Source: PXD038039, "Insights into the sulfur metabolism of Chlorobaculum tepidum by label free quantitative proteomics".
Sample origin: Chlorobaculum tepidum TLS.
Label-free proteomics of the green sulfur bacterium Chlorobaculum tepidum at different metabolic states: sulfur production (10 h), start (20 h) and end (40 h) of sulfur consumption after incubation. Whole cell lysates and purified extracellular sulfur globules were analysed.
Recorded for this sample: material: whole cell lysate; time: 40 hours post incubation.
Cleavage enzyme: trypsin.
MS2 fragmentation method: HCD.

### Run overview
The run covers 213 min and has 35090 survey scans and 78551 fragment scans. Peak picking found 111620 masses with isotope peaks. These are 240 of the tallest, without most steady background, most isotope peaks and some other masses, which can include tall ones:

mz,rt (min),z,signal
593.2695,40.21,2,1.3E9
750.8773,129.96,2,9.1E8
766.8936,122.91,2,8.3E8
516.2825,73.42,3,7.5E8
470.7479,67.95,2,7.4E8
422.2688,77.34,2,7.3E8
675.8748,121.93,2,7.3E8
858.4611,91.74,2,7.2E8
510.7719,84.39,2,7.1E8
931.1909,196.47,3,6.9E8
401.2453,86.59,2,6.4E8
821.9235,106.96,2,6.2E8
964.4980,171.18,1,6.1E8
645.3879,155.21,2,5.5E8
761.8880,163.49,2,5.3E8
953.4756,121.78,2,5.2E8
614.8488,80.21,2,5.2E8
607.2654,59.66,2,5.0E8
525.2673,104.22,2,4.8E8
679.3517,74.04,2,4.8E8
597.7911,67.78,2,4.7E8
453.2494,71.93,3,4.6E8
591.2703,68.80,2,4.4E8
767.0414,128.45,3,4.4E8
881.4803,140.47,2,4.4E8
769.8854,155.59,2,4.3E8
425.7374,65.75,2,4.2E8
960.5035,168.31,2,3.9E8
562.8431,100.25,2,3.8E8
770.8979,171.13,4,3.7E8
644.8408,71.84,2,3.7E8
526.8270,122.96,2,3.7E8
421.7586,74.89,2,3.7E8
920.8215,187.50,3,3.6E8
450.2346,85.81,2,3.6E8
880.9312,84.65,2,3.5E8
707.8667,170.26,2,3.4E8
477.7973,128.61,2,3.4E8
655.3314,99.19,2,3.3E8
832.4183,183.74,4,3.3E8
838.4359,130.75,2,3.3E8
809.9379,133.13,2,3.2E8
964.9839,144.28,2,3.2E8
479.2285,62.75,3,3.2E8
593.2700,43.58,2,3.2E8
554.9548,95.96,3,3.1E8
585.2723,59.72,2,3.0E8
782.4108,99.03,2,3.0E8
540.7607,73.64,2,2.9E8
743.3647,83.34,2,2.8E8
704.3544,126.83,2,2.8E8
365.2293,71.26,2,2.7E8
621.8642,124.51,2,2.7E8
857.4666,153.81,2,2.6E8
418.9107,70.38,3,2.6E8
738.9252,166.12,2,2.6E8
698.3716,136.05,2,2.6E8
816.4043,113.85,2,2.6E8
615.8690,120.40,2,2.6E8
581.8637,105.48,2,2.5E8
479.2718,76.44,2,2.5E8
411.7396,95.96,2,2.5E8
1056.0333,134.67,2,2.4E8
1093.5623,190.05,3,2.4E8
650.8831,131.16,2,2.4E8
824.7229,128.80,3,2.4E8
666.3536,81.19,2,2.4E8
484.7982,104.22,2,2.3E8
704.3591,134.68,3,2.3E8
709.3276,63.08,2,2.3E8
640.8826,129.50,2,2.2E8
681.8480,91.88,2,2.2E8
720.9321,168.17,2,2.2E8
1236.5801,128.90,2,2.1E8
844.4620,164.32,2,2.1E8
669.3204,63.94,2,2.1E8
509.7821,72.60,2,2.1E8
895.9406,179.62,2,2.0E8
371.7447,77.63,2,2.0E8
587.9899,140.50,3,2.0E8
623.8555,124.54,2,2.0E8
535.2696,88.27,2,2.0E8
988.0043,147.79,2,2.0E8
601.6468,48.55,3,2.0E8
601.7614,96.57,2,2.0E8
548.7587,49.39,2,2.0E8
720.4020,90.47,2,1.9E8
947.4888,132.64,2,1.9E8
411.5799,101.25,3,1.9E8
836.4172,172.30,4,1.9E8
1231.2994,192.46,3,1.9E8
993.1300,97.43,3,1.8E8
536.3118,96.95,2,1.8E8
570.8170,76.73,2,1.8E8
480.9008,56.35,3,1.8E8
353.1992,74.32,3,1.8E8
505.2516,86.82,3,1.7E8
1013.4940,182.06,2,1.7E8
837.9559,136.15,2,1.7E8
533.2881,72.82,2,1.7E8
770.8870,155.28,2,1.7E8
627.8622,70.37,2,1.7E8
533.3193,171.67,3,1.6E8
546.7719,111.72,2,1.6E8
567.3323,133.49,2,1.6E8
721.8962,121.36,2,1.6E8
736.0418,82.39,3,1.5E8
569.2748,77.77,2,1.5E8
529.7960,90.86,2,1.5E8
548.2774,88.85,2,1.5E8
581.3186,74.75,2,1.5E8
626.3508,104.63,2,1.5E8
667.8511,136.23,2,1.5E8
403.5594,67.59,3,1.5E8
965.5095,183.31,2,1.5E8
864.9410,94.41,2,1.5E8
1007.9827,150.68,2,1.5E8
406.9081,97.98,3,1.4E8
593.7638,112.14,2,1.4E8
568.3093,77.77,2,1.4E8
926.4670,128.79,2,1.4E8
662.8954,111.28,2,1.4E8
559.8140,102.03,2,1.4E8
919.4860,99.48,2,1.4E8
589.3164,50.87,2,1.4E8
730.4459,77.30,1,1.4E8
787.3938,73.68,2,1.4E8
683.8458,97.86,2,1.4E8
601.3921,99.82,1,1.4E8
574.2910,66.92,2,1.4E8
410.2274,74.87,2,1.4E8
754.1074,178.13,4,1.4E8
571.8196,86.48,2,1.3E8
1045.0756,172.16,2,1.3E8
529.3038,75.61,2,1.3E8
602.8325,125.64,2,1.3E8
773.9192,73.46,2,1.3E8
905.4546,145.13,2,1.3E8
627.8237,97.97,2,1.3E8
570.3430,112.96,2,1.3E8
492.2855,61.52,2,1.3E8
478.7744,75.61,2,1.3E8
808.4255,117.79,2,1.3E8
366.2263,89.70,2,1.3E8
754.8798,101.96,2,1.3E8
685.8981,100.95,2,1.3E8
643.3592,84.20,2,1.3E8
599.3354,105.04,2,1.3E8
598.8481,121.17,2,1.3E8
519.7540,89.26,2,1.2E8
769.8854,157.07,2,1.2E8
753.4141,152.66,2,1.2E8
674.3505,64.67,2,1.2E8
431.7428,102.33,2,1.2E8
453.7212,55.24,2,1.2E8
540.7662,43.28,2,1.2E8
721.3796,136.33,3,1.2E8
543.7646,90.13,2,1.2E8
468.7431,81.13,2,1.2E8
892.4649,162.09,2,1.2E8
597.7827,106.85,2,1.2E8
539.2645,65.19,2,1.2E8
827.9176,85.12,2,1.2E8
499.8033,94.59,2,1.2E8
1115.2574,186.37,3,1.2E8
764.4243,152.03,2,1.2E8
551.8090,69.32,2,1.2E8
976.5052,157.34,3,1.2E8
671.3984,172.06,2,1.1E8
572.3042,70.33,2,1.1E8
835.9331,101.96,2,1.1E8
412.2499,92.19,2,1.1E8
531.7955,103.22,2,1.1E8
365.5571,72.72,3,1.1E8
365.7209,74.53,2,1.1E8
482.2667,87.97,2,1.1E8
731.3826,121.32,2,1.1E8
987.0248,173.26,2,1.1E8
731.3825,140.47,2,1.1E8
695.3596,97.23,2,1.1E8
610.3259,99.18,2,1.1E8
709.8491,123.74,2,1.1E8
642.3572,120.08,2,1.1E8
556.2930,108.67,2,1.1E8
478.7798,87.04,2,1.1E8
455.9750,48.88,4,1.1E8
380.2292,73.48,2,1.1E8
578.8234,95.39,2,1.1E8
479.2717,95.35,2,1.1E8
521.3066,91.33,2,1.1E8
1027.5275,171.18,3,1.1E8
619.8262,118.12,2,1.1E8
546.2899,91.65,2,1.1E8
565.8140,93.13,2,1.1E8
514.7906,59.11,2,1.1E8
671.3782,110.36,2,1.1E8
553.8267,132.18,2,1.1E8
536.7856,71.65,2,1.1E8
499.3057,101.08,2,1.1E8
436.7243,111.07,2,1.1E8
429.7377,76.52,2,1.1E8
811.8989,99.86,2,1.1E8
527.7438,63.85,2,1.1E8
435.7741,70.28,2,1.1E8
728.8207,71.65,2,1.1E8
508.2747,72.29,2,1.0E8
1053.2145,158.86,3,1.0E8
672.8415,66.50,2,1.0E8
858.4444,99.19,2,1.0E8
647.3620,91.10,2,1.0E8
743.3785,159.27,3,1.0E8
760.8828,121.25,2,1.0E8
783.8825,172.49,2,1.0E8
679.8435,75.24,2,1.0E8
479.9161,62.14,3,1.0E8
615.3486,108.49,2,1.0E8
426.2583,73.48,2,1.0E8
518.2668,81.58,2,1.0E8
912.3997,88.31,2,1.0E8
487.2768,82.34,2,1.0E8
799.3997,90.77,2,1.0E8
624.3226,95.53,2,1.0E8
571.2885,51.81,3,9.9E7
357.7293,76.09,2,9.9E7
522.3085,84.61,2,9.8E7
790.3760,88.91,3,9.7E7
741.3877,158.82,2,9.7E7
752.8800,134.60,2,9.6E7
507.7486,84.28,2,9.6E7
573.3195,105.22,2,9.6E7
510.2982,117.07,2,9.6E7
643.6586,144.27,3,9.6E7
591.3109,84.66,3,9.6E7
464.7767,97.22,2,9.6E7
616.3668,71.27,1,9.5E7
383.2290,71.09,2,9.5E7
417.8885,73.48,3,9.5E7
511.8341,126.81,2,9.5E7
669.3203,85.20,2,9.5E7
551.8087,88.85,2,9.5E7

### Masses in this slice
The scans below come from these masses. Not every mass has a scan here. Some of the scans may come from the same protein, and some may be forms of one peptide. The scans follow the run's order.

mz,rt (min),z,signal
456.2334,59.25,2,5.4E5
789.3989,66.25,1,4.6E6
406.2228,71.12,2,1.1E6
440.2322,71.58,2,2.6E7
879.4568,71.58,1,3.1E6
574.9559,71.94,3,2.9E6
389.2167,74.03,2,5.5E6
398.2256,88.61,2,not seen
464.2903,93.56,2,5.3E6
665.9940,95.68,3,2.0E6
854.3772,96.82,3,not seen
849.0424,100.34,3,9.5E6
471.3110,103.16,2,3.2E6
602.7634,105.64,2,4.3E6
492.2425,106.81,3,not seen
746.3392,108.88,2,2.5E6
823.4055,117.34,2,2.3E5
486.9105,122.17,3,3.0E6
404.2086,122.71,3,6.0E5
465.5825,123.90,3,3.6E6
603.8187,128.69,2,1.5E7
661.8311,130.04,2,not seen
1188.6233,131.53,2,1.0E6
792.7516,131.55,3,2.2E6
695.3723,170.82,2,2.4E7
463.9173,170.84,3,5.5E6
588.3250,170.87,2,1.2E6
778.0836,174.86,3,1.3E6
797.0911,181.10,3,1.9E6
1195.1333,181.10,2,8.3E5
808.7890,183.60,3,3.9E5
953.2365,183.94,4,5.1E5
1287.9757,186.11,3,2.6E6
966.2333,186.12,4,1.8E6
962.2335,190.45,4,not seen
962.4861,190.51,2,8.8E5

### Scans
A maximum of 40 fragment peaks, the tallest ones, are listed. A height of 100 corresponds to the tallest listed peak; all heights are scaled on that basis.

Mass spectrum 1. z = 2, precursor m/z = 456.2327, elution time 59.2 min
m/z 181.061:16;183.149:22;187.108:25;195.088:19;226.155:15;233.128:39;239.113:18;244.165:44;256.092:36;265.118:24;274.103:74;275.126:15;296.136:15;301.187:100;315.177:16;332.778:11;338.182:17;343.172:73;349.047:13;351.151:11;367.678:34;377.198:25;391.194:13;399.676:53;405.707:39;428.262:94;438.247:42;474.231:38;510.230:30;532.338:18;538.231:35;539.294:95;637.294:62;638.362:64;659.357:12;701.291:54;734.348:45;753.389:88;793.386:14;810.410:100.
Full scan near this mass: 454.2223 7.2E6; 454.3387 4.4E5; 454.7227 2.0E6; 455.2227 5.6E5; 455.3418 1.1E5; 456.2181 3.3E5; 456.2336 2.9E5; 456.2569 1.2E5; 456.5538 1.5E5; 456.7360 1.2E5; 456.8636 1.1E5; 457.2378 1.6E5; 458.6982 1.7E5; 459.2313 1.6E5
Suggested sequence: unassigned

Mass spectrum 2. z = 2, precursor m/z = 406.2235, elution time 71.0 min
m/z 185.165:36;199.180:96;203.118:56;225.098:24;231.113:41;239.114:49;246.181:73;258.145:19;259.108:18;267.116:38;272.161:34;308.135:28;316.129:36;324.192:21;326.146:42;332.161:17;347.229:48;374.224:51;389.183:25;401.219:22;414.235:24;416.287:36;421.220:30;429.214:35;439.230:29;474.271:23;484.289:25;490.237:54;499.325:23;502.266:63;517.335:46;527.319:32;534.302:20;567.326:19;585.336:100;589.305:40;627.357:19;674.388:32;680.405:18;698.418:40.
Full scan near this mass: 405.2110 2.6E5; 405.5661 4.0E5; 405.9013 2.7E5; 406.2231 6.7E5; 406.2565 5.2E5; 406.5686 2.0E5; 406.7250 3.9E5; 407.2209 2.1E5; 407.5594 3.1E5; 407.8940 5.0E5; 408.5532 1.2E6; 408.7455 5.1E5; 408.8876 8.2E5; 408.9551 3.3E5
Suggested sequence: M[Oxidation]FTGIVK (confidence 0.99)
Peak assignments: 246.181 y2 | 502.266 b5-CH4SO | 374.224 parent-CH4SO^2 | 517.335 y5 | 231.113 b2-CH4SO | 267.116 a2 | 416.287 y4 | 389.183 b4-CH4SO | 499.325 y5-H2O | 324.192 y6-NH3^2 | 332.161 b3-CH4SO

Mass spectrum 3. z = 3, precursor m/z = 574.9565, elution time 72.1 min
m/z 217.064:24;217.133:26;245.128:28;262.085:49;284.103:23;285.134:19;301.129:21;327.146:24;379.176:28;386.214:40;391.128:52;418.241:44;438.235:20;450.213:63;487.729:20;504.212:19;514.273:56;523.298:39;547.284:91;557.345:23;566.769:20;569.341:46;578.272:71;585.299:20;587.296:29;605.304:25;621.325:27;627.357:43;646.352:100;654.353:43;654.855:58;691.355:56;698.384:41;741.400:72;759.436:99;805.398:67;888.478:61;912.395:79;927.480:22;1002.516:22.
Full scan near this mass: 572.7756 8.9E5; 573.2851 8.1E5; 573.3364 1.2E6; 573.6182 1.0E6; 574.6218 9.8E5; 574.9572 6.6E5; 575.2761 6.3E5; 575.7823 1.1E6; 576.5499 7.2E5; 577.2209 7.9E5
Suggested sequence: LKNDNIISEEEYQK (confidence 0.90)
Peak assignments: 912.395 y7 | 514.273 b9^2 | 698.384 b6 | 438.235 y3 | 585.299 b5
Another precursor seems to contribute: M[Oxidation]NELVEAATR (2+, m/z 575.28): 262.085 b2 | 391.128 b3 | 418.241 y4 | 504.212 b4 | 547.284 y5 | 646.352 y6 | 759.436 y7 | 888.478 y8 | 1002.516 y9

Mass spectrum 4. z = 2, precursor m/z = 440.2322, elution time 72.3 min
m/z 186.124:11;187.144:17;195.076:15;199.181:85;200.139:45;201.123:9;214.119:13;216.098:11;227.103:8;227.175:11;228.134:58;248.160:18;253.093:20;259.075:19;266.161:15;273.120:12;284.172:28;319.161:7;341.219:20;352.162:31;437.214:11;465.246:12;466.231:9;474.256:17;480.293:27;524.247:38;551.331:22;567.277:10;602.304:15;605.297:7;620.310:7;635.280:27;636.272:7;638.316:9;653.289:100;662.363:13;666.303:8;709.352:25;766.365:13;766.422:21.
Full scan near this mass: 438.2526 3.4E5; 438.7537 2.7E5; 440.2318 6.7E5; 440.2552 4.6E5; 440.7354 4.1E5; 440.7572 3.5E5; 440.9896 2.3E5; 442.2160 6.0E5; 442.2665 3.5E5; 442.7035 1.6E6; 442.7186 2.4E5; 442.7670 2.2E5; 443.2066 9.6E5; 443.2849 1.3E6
Suggested sequence: LIESFDR (confidence 0.98)
Peak assignments: 653.289 y5 | 199.181 a2 | 524.247 y4 | 635.280 y5-H2O | 273.120 y2-NH3 | 227.175 b2 | 437.214 y3
Another precursor seems to contribute: GLAATFGDK (2+, m/z 440.23): 319.161 y3 | 466.231 y4 | 567.277 y5 | 638.316 y6 | 709.352 y7

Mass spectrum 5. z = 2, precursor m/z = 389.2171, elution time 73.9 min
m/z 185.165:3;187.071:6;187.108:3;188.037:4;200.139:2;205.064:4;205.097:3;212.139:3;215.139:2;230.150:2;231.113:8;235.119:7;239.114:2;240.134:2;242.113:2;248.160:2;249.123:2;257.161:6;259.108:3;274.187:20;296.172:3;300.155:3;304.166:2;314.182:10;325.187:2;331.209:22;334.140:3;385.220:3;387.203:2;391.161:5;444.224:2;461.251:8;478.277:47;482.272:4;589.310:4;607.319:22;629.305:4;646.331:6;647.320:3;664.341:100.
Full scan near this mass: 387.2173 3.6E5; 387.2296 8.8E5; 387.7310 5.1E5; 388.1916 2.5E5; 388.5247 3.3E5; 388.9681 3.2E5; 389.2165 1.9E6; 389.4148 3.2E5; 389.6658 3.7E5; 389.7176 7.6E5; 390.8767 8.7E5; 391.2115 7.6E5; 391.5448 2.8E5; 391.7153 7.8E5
Suggested sequence: LGEFGVR (confidence 0.99)
Peak assignments: 664.341 y6 | 478.277 y4 | 331.209 y3 | 607.319 y5 | 274.187 y2 | 314.182 y3-NH3 | 461.251 y4-NH3 | 257.161 y2-NH3 | 646.331 y6-H2O | 187.071 internal GE | 391.161 internal GEFG | 589.310 y5-H2O | 647.320 y6-NH3 | 205.097 internal FG | 300.155 b3 | 334.140 internal GEF | 304.166 y5^2

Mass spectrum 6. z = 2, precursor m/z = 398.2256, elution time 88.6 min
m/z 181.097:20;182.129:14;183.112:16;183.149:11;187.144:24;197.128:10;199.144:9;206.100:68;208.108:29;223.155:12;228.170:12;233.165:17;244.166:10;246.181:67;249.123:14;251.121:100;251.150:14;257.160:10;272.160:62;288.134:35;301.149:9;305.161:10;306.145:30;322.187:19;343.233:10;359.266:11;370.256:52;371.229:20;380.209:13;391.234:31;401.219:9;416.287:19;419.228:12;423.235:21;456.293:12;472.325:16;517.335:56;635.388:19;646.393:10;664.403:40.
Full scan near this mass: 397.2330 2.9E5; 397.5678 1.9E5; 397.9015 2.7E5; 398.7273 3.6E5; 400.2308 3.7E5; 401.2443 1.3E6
Against scan 2, the neutral mass is about 16.00 Da lighter. Recurring here: that scan's y2, y4 and y5.
Suggested sequence: MFTGIVK (confidence 0.99)
Peak assignments: 251.121 a2 | 246.181 y2 | 272.160 internal TGI | 517.335 y5 | 664.403 y6 | 288.134 internal FTG-H2O | 306.145 internal FTG | 371.229 internal TGIV | 416.287 y4 | 419.228 internal FTGI | 228.170 y2-H2O | 359.266 y3 | 646.393 y6-H2O

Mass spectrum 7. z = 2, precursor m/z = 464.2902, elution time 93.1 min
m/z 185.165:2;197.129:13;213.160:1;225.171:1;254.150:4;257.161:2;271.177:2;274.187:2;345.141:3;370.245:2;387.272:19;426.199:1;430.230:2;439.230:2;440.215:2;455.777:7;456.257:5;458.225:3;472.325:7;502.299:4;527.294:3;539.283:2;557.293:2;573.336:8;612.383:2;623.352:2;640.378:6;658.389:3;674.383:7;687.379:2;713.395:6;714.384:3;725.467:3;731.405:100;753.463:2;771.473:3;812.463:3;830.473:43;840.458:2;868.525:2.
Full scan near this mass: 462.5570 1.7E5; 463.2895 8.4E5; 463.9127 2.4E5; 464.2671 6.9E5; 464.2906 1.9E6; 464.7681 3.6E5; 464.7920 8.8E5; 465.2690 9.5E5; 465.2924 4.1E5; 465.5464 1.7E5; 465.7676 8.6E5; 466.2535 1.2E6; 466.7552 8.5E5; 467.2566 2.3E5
Suggested sequence: RLADALIR (confidence 0.90)
Peak assignments: 455.777 parent-NH3^2 | 472.325 y4 | 640.378 b6 | 456.257 b4 | 771.473 y7 | 725.467 a7 | 527.294 b5 | 658.389 y6 | 271.177 y2-NH3 | 753.463 b7 | 623.352 b6-NH3 | 612.383 a6 | 439.230 b4-NH3

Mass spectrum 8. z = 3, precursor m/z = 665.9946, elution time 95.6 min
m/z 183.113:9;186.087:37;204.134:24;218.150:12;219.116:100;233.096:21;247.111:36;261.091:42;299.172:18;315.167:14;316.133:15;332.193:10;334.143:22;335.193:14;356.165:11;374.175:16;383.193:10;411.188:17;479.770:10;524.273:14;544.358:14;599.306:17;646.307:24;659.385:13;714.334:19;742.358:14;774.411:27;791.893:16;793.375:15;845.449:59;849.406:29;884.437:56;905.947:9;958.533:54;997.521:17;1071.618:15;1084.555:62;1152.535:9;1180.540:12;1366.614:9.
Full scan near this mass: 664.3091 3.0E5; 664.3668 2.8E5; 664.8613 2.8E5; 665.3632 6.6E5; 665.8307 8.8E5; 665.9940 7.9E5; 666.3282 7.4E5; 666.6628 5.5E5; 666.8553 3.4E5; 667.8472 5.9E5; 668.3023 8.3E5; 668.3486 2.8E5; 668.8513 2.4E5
Suggested sequence: NAIDVGSRPYGYNAWQGK (confidence 0.90)
Peak assignments: 186.087 b2 | 849.406 y15^2 | 204.134 y2 | 299.172 b3 | 791.893 y14^2 | 742.358 y13^2 | 315.167 y3-NH3 | 332.193 y3 | 905.947 y16^2

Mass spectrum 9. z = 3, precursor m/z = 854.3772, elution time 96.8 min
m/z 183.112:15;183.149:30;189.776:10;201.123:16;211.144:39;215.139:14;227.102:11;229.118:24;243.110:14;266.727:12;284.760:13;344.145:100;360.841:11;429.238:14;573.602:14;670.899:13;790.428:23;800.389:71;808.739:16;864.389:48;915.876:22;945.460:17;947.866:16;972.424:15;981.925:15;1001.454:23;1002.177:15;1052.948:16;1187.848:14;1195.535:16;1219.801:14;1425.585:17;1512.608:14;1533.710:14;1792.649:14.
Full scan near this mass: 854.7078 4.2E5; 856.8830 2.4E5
Suggested sequence: IDDLPLYNQDDEEHPTESM[Oxidation]QR (confidence 0.90)
Peak assignments: 344.145 b3 | 800.389 y7-CH4SO | 864.389 y7 | 229.118 b2 | 1001.454 y8 | 1425.585 y12-CH4SO | 1052.948 y17^2 | 201.123 a2 | 1195.535 y10-CH4SO

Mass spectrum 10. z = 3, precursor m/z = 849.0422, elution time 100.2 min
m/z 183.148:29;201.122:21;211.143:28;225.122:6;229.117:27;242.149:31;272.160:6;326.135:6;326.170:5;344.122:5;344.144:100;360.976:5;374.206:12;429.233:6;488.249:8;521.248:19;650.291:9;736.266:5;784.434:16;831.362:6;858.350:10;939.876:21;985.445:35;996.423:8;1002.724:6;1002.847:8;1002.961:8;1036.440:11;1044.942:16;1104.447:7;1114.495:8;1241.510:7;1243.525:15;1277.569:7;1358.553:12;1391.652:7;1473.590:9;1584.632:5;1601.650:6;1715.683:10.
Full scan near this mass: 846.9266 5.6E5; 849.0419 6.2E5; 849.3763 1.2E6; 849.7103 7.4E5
Compared with scan 9, this peptide measures about 16.01 Da lighter. Shared peaks include that scan's b2 and b3. Moved by the same mass, divided by the ion's charge: scan 9's y8 to 985.445, y17^2 to 1044.942.
Suggested sequence: IDDLPLYNQDDEEHPTESMQR (confidence 0.99)
Peak assignments: 344.144 b3 | 985.445 y8 | 183.148 internal LP-CO | 211.143 internal LP | 229.117 b2 | 939.876 y15^2 | 201.122 a2 | 521.248 y4 | 1044.942 y17^2 | 1243.525 y10 | 1358.553 y11 | 374.206 internal PLY | 1036.440 y17-NH3^2 | 1715.683 y14 | 858.350 y14^2 | 1473.590 y12 | 650.291 y5 | 488.249 internal PLYN | 996.423 y16^2 | 1114.495 y9 | 1601.650 y13 | 831.362 y7-NH3 | 326.135 b3-H2O | 1584.632 y13-NH3 | 326.170 internal DLP

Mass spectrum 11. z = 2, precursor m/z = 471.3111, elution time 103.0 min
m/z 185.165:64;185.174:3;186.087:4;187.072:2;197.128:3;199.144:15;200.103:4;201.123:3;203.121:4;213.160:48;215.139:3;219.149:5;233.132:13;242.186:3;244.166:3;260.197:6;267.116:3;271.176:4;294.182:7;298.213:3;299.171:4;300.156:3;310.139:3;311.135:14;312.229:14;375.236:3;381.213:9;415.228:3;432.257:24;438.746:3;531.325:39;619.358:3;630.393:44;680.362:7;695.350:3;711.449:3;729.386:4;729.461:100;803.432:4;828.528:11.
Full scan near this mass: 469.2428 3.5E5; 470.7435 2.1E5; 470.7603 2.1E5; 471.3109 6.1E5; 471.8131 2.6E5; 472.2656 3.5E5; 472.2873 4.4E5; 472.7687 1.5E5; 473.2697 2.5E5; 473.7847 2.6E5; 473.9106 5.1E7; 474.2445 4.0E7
Suggested sequence: IVVVVGSIR (confidence 0.99)
Peak assignments: 729.461 y7 | 185.165 a2 | 213.160 b2 | 630.393 y6 | 531.325 y5 | 432.257 y4 | 199.144 internal VV | 312.229 b3 | 828.528 y8 | 271.176 y2-NH3 | 415.228 y4-NH3 | 298.213 internal VVV | 375.236 y3 | 711.449 y7-H2O | 201.123 internal SI

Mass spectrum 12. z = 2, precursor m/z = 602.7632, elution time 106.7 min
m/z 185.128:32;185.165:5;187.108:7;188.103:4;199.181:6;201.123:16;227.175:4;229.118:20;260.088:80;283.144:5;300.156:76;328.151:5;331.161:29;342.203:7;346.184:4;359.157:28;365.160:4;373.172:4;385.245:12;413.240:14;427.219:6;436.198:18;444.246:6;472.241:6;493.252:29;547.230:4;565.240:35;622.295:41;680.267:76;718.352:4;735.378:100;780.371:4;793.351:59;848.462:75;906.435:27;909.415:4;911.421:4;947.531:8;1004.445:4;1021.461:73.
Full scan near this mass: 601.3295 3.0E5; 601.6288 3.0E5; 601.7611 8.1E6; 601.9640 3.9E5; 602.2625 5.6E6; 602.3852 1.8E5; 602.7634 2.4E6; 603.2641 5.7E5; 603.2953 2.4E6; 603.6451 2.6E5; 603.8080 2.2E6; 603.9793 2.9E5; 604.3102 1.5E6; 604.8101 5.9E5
Suggested sequence: none found

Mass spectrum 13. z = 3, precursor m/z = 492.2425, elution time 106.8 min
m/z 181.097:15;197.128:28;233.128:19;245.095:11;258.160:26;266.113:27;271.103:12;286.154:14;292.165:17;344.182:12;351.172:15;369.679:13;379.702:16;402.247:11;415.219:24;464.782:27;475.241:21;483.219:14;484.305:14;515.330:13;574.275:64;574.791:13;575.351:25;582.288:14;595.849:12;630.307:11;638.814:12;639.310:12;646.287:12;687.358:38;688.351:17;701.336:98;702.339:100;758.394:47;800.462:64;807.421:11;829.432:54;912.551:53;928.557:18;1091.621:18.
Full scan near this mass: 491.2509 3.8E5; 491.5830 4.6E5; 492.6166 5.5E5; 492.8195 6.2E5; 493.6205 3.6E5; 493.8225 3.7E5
Suggested sequence: M[Oxidation]PSASGVAAIFRHD (confidence 0.90)
Peak assignments: 574.275 y4 | 829.432 y7 | 758.394 y6 | 687.358 y5 | 415.219 y7^2 | 379.702 y6^2 | 181.097 b2-CH4SO | 483.219 b6-CH4SO | 582.288 b7-CH4SO | 344.182 y5^2 | 646.287 b7 | 271.103 y2 | 245.095 b2
Another precursor seems to contribute: VWVYKGEVLVQR (3+, m/z 492.62): 286.154 b2 | 402.247 y3 | 515.330 y4 | 800.462 y7 | 928.557 y8 | 1091.621 y9

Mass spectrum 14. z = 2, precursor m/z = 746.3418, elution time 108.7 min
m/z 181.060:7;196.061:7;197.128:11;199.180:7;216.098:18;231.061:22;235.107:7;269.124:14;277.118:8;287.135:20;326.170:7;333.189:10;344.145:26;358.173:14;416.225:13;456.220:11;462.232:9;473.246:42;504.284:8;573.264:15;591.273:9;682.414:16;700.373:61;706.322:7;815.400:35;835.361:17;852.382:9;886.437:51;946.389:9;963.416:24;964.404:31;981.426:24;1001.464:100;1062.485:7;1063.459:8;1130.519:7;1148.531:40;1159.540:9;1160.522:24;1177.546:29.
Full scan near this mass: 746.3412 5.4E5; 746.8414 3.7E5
Suggested sequence: DDLFDADGGIGPGSR (confidence 0.99)
Peak assignments: 1001.464 y11 | 700.373 y8 | 886.437 y10 | 473.246 y5 | 1148.531 y12 | 815.400 y9 | 344.145 b3 | 231.061 b2 | 416.225 y4 | 456.220 y5-NH3 | 1130.519 y12-H2O

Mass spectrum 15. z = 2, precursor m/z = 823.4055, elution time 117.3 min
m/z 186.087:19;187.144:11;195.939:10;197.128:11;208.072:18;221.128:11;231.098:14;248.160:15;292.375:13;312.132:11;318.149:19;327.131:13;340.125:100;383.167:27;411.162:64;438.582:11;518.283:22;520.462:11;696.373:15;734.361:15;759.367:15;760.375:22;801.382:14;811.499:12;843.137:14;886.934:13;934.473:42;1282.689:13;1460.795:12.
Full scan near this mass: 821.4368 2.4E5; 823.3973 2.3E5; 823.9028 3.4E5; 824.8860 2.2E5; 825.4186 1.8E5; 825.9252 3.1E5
Suggested sequence: [Gln->pyro-Glu]-QNNASTISITDELEK (confidence 0.90)
Peak assignments: 340.125 b3 | 411.162 b4 | 934.473 y8 | 383.167 a4 | 518.283 y4 | 186.087 internal NA | 208.072 b2-H2O | 759.367 y14-NH3^2 | 734.361 y6 | 312.132 a3

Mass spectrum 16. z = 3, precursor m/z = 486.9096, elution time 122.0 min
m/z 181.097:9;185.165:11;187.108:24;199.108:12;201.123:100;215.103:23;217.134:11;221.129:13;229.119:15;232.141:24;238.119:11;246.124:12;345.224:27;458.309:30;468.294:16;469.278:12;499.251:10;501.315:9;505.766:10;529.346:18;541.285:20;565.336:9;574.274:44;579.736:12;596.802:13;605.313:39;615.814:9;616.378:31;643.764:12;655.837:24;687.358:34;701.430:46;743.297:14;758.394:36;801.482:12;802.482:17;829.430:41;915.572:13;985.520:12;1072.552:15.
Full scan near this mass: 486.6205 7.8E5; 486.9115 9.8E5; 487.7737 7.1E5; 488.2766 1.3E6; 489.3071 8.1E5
Relative to scan 13, this peptide measures about 16.00 Da lighter. The peaks in common include that scan's y4, y5, y6 and y7.
Suggested sequence: MPSASGVAAIFRHD (confidence 0.99)
Peak assignments: 574.274 y4 | 829.430 y7 | 758.394 y6 | 687.358 y5 | 1072.552 y10 | 985.520 y9 | 499.251 internal PSASGV | 615.814 y12^2

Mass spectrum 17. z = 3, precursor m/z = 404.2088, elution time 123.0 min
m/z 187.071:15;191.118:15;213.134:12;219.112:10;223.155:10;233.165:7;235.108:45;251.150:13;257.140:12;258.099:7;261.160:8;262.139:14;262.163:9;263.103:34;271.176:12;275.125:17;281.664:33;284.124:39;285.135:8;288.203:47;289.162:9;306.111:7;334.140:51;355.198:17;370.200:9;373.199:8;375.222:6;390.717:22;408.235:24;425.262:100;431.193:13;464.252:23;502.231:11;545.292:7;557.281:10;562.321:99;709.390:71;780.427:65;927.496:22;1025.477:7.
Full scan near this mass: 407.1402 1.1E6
Suggested sequence: PADFAFHHLR (confidence 0.99)
Peak assignments: 425.262 y3 | 562.321 y4 | 709.390 y5 | 780.427 y6 | 334.140 internal ADF | 288.203 y2 | 235.108 internal DF-CO | 284.124 b3 | 263.103 internal DF | 281.664 y4^2 | 408.235 y3-NH3 | 464.252 y7^2 | 927.496 y7 | 390.717 y6^2 | 355.198 y5^2 | 275.125 internal HH | 191.118 internal FA-CO | 187.071 internal AD | 251.150 internal HL | 431.193 b4 | 213.134 y3^2 | 271.176 y2-NH3 | 257.140 internal FH-CO | 502.231 b5 | 223.155 internal HL-CO | 557.281 y9^2 | 219.112 internal FA | 285.135 internal FH | 545.292 y4-NH3

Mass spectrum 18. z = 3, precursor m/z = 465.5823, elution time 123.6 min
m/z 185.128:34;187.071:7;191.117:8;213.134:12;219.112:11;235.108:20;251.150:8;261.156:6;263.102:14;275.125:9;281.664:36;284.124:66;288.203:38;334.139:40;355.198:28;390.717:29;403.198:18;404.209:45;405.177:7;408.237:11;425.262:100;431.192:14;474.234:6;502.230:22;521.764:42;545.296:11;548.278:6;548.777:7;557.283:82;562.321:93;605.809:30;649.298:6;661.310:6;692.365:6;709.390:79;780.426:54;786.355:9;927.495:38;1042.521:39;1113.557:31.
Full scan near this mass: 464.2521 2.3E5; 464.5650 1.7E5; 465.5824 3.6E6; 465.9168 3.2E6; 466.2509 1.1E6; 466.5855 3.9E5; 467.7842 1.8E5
Against scan 17, this peptide measures about 184.12 Da heavier. Recurring here: scan 17's y4, y4^2, y5, y5^2, y6, y6^2, y7 and y9^2.
Suggested sequence: LAPADFAFHHLR (confidence 0.99)
Peak assignments: 425.262 y3 | 562.321 y4 | 557.283 y9^2 | 709.390 y5 | 284.124 internal PAD | 780.426 y6 | 404.209 y10^3 | 521.764 y8^2 | 334.139 internal ADF | 1042.521 y8 | 927.495 y7 | 288.203 y2 | 281.664 y4^2 | 185.128 b2 | 1113.557 y9 | 605.809 y10^2 | 390.717 y6^2 | 355.198 y5^2 | 502.230 internal PADFA | 235.108 internal DF-CO | 263.102 internal DF | 431.192 internal PADF | 213.134 y3^2 | 408.237 y3-NH3 | 219.112 internal FA | 545.296 y4-NH3 | 275.125 internal HH | 251.150 internal HL | 191.117 internal FA-CO | 548.777 y9-H2O^2 isotope | 405.177 internal ADFA | 187.071 internal AD | 649.298 internal PADFAF | 548.278 y9-H2O^2 | 692.365 y5-NH3

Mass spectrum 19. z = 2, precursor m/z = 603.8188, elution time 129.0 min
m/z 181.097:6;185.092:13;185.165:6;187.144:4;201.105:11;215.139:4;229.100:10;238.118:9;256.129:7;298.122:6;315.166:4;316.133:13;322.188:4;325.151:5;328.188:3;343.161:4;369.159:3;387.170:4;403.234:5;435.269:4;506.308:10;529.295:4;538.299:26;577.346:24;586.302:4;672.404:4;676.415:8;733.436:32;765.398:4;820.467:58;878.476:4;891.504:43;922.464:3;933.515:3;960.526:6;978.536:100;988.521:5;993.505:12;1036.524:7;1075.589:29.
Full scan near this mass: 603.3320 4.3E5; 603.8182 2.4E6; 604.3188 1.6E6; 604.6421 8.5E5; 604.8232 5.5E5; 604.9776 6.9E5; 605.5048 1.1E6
Compared with scan 16, the neutral mass is about 252.08 Da lighter. Shifted by that mass: scan 16's y4 to 322.188 (y2 here), y5 to 435.269 (y3 here), y6 to 506.308 (y4 here), y7 to 577.346 (y5 here), y9 to 733.436 (y7 here).
Suggested sequence: MPSASGVAAIFR (confidence 0.99)
Peak assignments: 978.536 y10 | 820.467 y8 | 891.504 y9 | 733.436 y7 | 1075.589 y11 | 538.299 y11^2 | 577.346 y5 | 185.092 internal PS | 316.133 b3 | 201.105 a2 | 506.308 y4 | 229.100 b2 | 238.118 internal PSA-H2O | 676.415 y6 | 256.129 internal PSA | 960.526 y10-H2O | 298.122 b3-H2O | 403.234 internal AAIF | 387.170 b4 | 315.166 internal ASGV | 322.188 y2 | 529.295 y11-H2O^2 | 343.161 internal PSAS | 435.269 y3 | 369.159 b4-H2O

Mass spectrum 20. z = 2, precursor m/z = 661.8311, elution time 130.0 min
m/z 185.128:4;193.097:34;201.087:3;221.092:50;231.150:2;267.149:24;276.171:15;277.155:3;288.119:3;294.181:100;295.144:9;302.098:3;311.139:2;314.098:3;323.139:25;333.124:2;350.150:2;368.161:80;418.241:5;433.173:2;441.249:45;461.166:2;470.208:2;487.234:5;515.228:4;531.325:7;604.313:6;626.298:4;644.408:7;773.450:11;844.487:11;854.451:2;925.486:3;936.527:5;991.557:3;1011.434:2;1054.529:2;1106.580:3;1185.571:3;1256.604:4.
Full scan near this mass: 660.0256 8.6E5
Suggested sequence: ESDFAEIIAATR (confidence 0.90)
Peak assignments: 773.450 y7 | 844.487 y8 | 644.408 y6 | 531.325 y5 | 418.241 y4 | 991.557 y9 | 1106.580 y10 | 314.098 b3-H2O | 461.166 b4-H2O
Another precursor seems to contribute: IAEDEGIAMEAGHWDLVK (3+, m/z 661.99): 185.128 b2 | 854.451 y7 | 925.486 y8 | 1054.529 y9 | 1185.571 y10 | 1256.604 y11

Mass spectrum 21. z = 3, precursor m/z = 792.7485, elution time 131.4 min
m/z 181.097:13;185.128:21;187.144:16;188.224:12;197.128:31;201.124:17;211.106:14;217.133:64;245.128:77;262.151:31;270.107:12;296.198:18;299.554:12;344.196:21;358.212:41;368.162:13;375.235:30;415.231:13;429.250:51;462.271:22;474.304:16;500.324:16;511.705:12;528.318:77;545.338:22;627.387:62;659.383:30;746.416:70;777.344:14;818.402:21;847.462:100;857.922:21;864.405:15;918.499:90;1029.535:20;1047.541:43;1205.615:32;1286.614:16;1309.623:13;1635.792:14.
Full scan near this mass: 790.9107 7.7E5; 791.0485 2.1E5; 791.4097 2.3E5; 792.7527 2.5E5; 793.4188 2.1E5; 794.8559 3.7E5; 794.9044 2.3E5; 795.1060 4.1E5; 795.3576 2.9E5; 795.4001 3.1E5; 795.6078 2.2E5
Suggested sequence: VPFIAVPTTSGTGTEATSNAVISR (confidence 0.99)
Peak assignments: 847.462 y8 | 918.499 y9 | 245.128 y2-NH3 | 528.318 b5 | 746.416 y7 | 627.387 b6 | 429.250 internal PFIA | 1047.541 y10 | 358.212 y3-NH3 | 1205.615 y12 | 262.151 y2 | 197.128 b2 | 659.383 y6 | 375.235 y3 | 545.338 y5 | 344.196 b3 | 818.402 y17-NH3^2 | 185.128 internal IA | 1029.535 y10-H2O | 201.124 internal IS | 474.304 y4 | 500.324 a5 | 1635.792 y17-NH3 | 415.231 y8-H2O^2

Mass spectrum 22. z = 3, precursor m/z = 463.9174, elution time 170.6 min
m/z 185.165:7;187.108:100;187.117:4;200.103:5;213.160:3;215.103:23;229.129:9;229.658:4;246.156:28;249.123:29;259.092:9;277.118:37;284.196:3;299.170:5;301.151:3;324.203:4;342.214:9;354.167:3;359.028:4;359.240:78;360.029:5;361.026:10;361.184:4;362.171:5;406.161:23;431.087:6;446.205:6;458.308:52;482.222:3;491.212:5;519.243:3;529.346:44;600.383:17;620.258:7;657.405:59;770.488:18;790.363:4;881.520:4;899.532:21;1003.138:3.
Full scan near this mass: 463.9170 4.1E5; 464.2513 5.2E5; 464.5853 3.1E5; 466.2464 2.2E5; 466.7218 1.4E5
Suggested sequence: DVFEELGAAVLAR (confidence 0.99)
Peak assignments: 187.108 a2 | 359.240 y3 | 657.405 y7 | 458.308 y4 | 529.346 y5 | 277.118 internal FE | 249.123 internal FE-CO | 246.156 y2 | 406.161 internal FEE | 215.103 b2 | 899.532 y9 | 770.488 y8 | 600.383 y6 | 342.214 y3-NH3 | 229.129 y2-NH3 | 259.092 internal EE | 620.258 b5 | 185.165 internal VL-CO | 491.212 b4 | 362.171 b3 | 200.103 internal GAA | 299.170 internal GAAV | 790.363 b7 | 881.520 y9-H2O | 229.658 y4^2 | 213.160 internal VL | 284.196 internal AVL | 519.243 internal FEEL

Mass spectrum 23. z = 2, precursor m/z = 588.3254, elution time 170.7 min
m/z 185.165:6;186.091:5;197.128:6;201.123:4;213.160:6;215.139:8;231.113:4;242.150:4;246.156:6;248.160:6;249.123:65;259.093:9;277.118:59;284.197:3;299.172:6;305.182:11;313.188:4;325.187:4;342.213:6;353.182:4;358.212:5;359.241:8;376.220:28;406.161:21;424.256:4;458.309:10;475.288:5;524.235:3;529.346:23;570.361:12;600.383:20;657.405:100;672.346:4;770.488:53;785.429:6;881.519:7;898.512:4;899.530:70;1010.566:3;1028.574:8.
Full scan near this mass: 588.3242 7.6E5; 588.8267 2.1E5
Against scan 22, this peptide measures about 214.09 Da lighter. The two peak together, so the shorter may have broken off the longer in the ion source. The peaks in common include scan 22's y2, y3, y4, y5, y6, y7, y8 and y9. Shifted by that mass: scan 22's b4 to 277.118 (b2 here), b5 to 406.161 (b3 here).
Suggested sequence: FEELGAAVLAR (confidence 0.99)
Peak assignments: 657.405 y7 | 899.530 y9 | 249.123 a2 | 277.118 b2 | 770.488 y8 | 529.346 y5 | 406.161 b3 | 600.383 y6 | 458.309 y4 | 259.093 internal EE | 359.241 y3 | 1028.574 y10 | 881.519 y9-H2O | 299.172 internal GAAV | 213.160 internal VL | 185.165 internal VL-CO | 342.213 y3-NH3 | 246.156 y2 | 313.188 internal LGAA | 242.150 internal LGA | 284.197 internal AVL | 1010.566 y10-H2O

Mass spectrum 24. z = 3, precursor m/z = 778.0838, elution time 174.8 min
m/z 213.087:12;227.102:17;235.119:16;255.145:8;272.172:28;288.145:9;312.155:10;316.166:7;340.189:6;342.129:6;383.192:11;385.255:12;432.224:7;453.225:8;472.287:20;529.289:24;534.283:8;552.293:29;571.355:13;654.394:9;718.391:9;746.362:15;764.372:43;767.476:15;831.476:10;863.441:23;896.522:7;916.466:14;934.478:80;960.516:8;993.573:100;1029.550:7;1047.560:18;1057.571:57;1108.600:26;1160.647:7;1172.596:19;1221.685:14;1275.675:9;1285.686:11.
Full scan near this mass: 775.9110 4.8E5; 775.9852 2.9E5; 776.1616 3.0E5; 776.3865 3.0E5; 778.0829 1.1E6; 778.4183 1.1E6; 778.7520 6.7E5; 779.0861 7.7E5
Suggested sequence: HPAFVPDVAIIDPELM[Oxidation]VSLPR (confidence 0.99)
Peak assignments: 993.573 y9-CH4SO | 934.478 b9 | 1057.571 y9 | 764.372 b7 | 552.293 b5 | 272.172 y2 | 1108.600 y10-CH4SO | 529.289 y9^2 | 863.441 b8 | 472.287 y4 | 1172.596 y10 | 1047.560 b10 | 227.102 internal PE | 235.119 b2 | 746.362 b7-H2O | 767.476 y7-CH4SO | 1221.685 y11-CH4SO | 916.466 b9-H2O | 571.355 y5 | 213.087 internal PD | 385.255 y3 | 1285.686 y11 | 383.192 internal PDVA | 831.476 y7 | 312.155 internal VPD | 718.391 y6 | 288.145 b3-H2O | 654.394 y6-CH4SO | 1275.675 b12 | 960.516 y8 | 453.225 b4 | 534.283 b5-H2O | 255.145 y2-NH3 | 316.166 internal PAF | 896.522 y8-CH4SO | 1029.550 b10-H2O | 1160.647 b11 | 432.224 b8^2 | 342.129 internal DPE | 340.189 internal PEL

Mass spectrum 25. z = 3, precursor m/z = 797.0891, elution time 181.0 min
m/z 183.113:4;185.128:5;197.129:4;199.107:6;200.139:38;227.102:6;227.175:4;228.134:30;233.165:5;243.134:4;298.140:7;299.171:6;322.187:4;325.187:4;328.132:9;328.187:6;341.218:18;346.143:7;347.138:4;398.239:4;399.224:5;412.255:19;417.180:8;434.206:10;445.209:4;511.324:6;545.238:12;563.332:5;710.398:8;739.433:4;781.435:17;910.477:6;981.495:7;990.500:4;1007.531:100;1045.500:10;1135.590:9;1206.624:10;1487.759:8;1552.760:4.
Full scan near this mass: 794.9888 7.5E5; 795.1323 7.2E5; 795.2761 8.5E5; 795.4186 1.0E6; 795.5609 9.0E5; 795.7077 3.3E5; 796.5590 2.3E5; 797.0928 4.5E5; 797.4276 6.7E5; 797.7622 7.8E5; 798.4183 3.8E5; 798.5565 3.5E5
Suggested sequence: NILAVLDVPTM[Oxidation]AQPEAFIQFR (confidence 0.99)
Peak assignments: 1007.531 y8 | 200.139 a2 | 228.134 b2 | 412.255 b4 | 341.218 b3 | 781.435 y6 | 545.238 internal PTM[Oxidation]AQ | 1206.624 y10 | 1135.590 y9 | 328.132 internal PTM[Oxidation]-H2O | 710.398 y5 | 417.180 internal PTM[Oxidation]A | 1487.759 y13-CH4SO | 298.140 internal PEA | 346.143 internal PTM[Oxidation] | 227.102 internal PE | 328.187 internal VLD | 910.477 y7 | 511.324 b5 | 199.107 internal PT | 185.128 internal LA | 563.332 y4 | 399.224 internal AVLD | 347.138 internal M[Oxidation]AQ | 990.500 y8-NH3 | 445.209 internal VPTM[Oxidation] | 227.175 internal IL | 322.187 y2 | 197.129 internal VP | 739.433 b7

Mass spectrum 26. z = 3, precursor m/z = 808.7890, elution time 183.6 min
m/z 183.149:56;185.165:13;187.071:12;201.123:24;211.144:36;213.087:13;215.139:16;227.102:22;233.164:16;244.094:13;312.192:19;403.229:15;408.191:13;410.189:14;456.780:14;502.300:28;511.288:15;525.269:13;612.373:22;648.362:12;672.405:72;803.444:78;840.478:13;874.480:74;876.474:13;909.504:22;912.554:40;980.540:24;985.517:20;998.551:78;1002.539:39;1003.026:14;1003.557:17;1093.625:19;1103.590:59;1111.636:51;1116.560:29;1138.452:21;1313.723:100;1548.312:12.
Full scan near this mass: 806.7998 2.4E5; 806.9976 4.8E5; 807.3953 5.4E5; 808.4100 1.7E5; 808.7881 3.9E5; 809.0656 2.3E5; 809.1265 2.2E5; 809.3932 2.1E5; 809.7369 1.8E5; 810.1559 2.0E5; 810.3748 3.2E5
Suggested sequence: KLQEILDSAIPLTQAMGIVVER (confidence 0.99)
Peak assignments: 1313.723 y12 | 803.444 y7 | 998.551 b9 | 874.480 y8 | 672.405 y6 | 1103.590 y10 | 183.149 internal IP-CO | 1111.636 b10 | 1002.539 y9 | 211.144 internal IP | 502.300 y4 | 980.540 b9-H2O | 909.504 b8-H2O | 612.373 b5 | 985.517 y9-NH3 | 312.192 internal PLT | 1093.625 b10-H2O | 215.139 internal LT | 403.229 y3 | 511.288 internal PLTQA | 840.478 b7 | 648.362 y12-H2O^2

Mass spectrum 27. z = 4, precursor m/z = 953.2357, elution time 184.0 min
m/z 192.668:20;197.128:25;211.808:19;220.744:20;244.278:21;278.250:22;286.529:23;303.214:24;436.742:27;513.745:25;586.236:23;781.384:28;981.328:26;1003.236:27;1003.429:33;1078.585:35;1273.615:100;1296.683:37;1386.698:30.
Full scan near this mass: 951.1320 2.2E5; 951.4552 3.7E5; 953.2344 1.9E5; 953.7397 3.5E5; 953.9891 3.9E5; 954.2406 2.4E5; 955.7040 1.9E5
Suggested sequence: GNAEYLRPVTGDIVATGTLPTEEEFAALIESFDRK (confidence 0.60)
Peak assignments: 1273.615 b12 | 1296.683 y11 | 1078.585 y9 | 1386.698 b13 | 781.384 y6 | 197.128 internal PV | 303.214 y2 | 586.236 internal PTEEE

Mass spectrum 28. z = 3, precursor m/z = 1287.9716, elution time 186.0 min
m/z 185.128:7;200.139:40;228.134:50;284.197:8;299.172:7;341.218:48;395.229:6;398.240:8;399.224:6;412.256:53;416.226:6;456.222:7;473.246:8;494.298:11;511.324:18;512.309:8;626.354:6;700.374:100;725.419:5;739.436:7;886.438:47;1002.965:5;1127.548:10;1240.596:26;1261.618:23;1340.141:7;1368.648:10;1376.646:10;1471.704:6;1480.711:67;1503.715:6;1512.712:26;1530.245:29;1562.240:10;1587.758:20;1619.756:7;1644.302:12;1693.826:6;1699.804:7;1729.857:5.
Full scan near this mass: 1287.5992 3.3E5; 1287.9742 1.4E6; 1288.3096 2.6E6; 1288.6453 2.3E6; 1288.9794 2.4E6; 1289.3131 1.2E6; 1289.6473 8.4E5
Against scan 25, this peptide measures about 1472.65 Da heavier. The peaks in common include that scan's b2, b3, b4, b5 and b7.
Suggested sequence: NILAVLDVPTM[Oxidation]AQPEAFIQFRDDLFDADGGIGPGSR (confidence 0.90)
Peak assignments: 700.374 y8 | 1480.711 y28-CH4SO^2 | 412.256 b4 | 228.134 b2 | 341.218 b3 | 886.438 y10 | 200.139 a2 | 1530.245 y29-CH4SO^2 | 1512.712 y28^2 | 1240.596 y23^2 | 1261.618 y13 | 1587.758 y30-CH4SO^2 | 511.324 b5 | 494.298 b5-NH3 | 1127.548 y21^2 | 1376.646 y14 | 1562.240 y29^2 | 284.197 internal LAV | 473.246 y5 | 1340.141 y25^2 | 1619.756 y30^2 | 739.436 b7 | 185.128 internal LA | 456.222 y5-NH3 | 395.229 b4-NH3 | 1503.715 y28-H2O^2 | 416.226 y4 | 399.224 internal AVLD

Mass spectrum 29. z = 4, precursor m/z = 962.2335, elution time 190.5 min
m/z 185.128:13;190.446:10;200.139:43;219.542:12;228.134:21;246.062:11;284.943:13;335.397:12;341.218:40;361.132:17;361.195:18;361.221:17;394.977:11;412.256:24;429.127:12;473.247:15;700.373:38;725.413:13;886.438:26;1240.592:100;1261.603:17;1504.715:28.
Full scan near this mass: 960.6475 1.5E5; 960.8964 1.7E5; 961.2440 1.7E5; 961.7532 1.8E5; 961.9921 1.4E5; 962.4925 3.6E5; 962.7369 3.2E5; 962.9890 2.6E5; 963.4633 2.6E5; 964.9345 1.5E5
Compared with scan 28, the neutral mass is about 15.99 Da lighter. The peaks in common include scan 28's b2, b3, b4, y5, y8, y10 and y23^2. Shifted by that mass, divided by the ion's charge: scan 28's y28^2 to 1504.715.
Suggested sequence: NILAVLDVPTMAQPEAFIQFRDDLFDADGGIGPGSR (confidence 0.90)
Peak assignments: 1240.592 y23^2 | 200.139 a2 | 341.218 b3 | 700.373 y8 | 1504.715 y28^2 | 886.438 y10 | 412.256 b4 | 228.134 b2 | 473.247 y5 | 185.128 internal LA

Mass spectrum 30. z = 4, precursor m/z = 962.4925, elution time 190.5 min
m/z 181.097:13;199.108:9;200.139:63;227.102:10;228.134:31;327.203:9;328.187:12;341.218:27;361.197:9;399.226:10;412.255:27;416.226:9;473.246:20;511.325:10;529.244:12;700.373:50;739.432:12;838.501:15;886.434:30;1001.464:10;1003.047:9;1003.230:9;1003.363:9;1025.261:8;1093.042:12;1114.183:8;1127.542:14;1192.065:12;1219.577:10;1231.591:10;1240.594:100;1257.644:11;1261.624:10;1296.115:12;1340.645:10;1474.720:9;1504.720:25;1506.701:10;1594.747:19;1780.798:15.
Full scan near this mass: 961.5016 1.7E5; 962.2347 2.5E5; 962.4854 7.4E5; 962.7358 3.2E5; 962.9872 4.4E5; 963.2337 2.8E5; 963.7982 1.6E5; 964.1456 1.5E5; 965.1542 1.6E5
Suggested sequence: NILAVLDVPTMAQPEAFIQFRDDLFDADGGIGPGSR via the M+1 peak (confidence 0.90)
Peak assignments: 1240.594 y23^2 | 200.139 a2 | 700.373 y8 | 228.134 b2 | 886.434 y10 | 412.255 b4 | 341.218 b3 | 1504.720 y28^2 | 473.246 y5 | 838.501 b8 | 1127.542 y21^2 | 181.097 internal PT-H2O | 739.432 b7 | 1296.115 y24-NH3^2 | 328.187 internal VLD | 1192.065 y22^2 | 529.244 internal PTMAQ | 1231.591 y23-H2O^2 | 1261.624 y13 | 399.226 internal AVLD | 1001.464 y11 | 511.325 b5 | 227.102 internal PE | 416.226 y4 | 199.108 internal PT

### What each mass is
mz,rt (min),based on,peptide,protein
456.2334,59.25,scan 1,unassigned,-
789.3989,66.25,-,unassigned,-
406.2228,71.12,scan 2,M[Oxidation]FTGIVK,ribE
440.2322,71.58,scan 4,LIESFDR,Thioesterase putative domain-containing protein (Q8KF72)
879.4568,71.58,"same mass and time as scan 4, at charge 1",LIESFDR,Thioesterase putative domain-containing protein (Q8KF72)
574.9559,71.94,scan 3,LKNDNIISEEEYQK,SHOCT domain-containing protein (Q8KC47)
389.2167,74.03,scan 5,LGEFGVR,"Alcohol dehydrogenase, iron-containing (Q8KDU3)"
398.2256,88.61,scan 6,MFTGIVK,ribE
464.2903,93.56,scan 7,RLADALIR,NADPH-dependent FMN reductase-like domain-containing protein (Q8KCF9)
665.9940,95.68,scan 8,NAIDVGSRPYGYNAWQGK,NADPH-dependent FMN reductase-like domain-containing protein (Q8KCF9)
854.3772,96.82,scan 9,IDDLPLYNQDDEEHPTESM[Oxidation]QR,NADPH-dependent FMN reductase-like domain-containing protein (Q8KCF9)
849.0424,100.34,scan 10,IDDLPLYNQDDEEHPTESMQR,NADPH-dependent FMN reductase-like domain-containing protein (Q8KCF9)
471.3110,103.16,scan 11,IVVVVGSIR,NADPH-dependent FMN reductase-like domain-containing protein (Q8KCF9)
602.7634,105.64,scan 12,unassigned,-
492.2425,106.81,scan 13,M[Oxidation]PSASGVAAIFRHD,Uncharacterized protein (Q8KAK9)
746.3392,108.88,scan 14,DDLFDADGGIGPGSR,NADPH-dependent FMN reductase-like domain-containing protein (Q8KCF9)
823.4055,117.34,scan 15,[Gln->pyro-Glu]-QNNASTISITDELEK,SHOCT domain-containing protein (Q8KC47)
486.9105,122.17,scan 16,MPSASGVAAIFRHD,Uncharacterized protein (Q8KAK9)
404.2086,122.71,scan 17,PADFAFHHLR,NADPH-dependent FMN reductase-like domain-containing protein (Q8KCF9)
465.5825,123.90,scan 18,LAPADFAFHHLR,NADPH-dependent FMN reductase-like domain-containing protein (Q8KCF9)
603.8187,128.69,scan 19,MPSASGVAAIFR,Uncharacterized protein (Q8KAK9)
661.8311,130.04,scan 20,ESDFAEIIAATR,"Alcohol dehydrogenase, iron-containing (Q8KDU3)"
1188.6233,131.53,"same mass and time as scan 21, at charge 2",VPFIAVPTTSGTGTEATSNAVISR,"Alcohol dehydrogenase, iron-containing (Q8KDU3)"
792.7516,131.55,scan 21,VPFIAVPTTSGTGTEATSNAVISR,"Alcohol dehydrogenase, iron-containing (Q8KDU3)"
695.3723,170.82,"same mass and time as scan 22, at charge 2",DVFEELGAAVLAR,Uncharacterized protein (Q8KAK9)
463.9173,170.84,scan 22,DVFEELGAAVLAR,Uncharacterized protein (Q8KAK9)
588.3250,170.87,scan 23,FEELGAAVLAR,Uncharacterized protein (Q8KAK9)
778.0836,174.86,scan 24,HPAFVPDVAIIDPELM[Oxidation]VSLPR,"Alcohol dehydrogenase, iron-containing (Q8KDU3)"
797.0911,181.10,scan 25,NILAVLDVPTM[Oxidation]AQPEAFIQFR,NADPH-dependent FMN reductase-like domain-containing protein (Q8KCF9)
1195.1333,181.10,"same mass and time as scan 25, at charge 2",NILAVLDVPTM[Oxidation]AQPEAFIQFR,NADPH-dependent FMN reductase-like domain-containing protein (Q8KCF9)
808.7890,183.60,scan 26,KLQEILDSAIPLTQAMGIVVER,Thioesterase putative domain-containing protein (Q8KF72)
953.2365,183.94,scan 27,GNAEYLRPVTGDIVATGTLPTEEEFAALIESFDRK (uncertain),"Thioesterase putative domain-containing protein (Q8KF72), if the peptide is right"
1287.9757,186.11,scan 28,NILAVLDVPTM[Oxidation]AQPEAFIQFRDDLFDADGGIGPGSR,NADPH-dependent FMN reductase-like domain-containing protein (Q8KCF9)
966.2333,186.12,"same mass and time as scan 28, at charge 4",NILAVLDVPTM[Oxidation]AQPEAFIQFRDDLFDADGGIGPGSR,NADPH-dependent FMN reductase-like domain-containing protein (Q8KCF9)
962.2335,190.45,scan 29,NILAVLDVPTMAQPEAFIQFRDDLFDADGGIGPGSR,NADPH-dependent FMN reductase-like domain-containing protein (Q8KCF9)
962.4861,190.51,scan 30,NILAVLDVPTMAQPEAFIQFRDDLFDADGGIGPGSR via the M+1 peak,NADPH-dependent FMN reductase-like domain-containing protein (Q8KCF9)

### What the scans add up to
- Scans 3 and 15: 2 peptides of SHOCT domain-containing protein (CT1579, Q8KC47). These scans cover residues 78-92 and 96-109 of its 117 residues.
- Scans 4 and 26: 2 peptides of Thioesterase putative domain-containing protein (CT0459, Q8KF72). These scans cover residues 4-25 and 109-115 of its 145 residues. Scan 27 may belong here too.
- Scans 5, 20, 21 and 24: 4 peptides of Alcohol dehydrogenase, iron-containing (CT0951, Q8KDU3). These scans cover residues 126-149, 161-181 and 344-362 of its 383 residues.
- Scans 7, 8, 9, 10, 11, 14, 17, 18, 25, 28, 29 and 30: 9 peptides of NADPH-dependent FMN reductase-like domain-containing protein (CT1462, Q8KCF9). These scans cover residues 6-14, 21-61, 89-106 and 129-164 of its 187 residues.
- Scans 13, 16, 19, 22 and 23: 4 peptides of Uncharacterized protein (CT2147, Q8KAK9). These scans cover residues 344-356 and 368-381 of its 381 residues.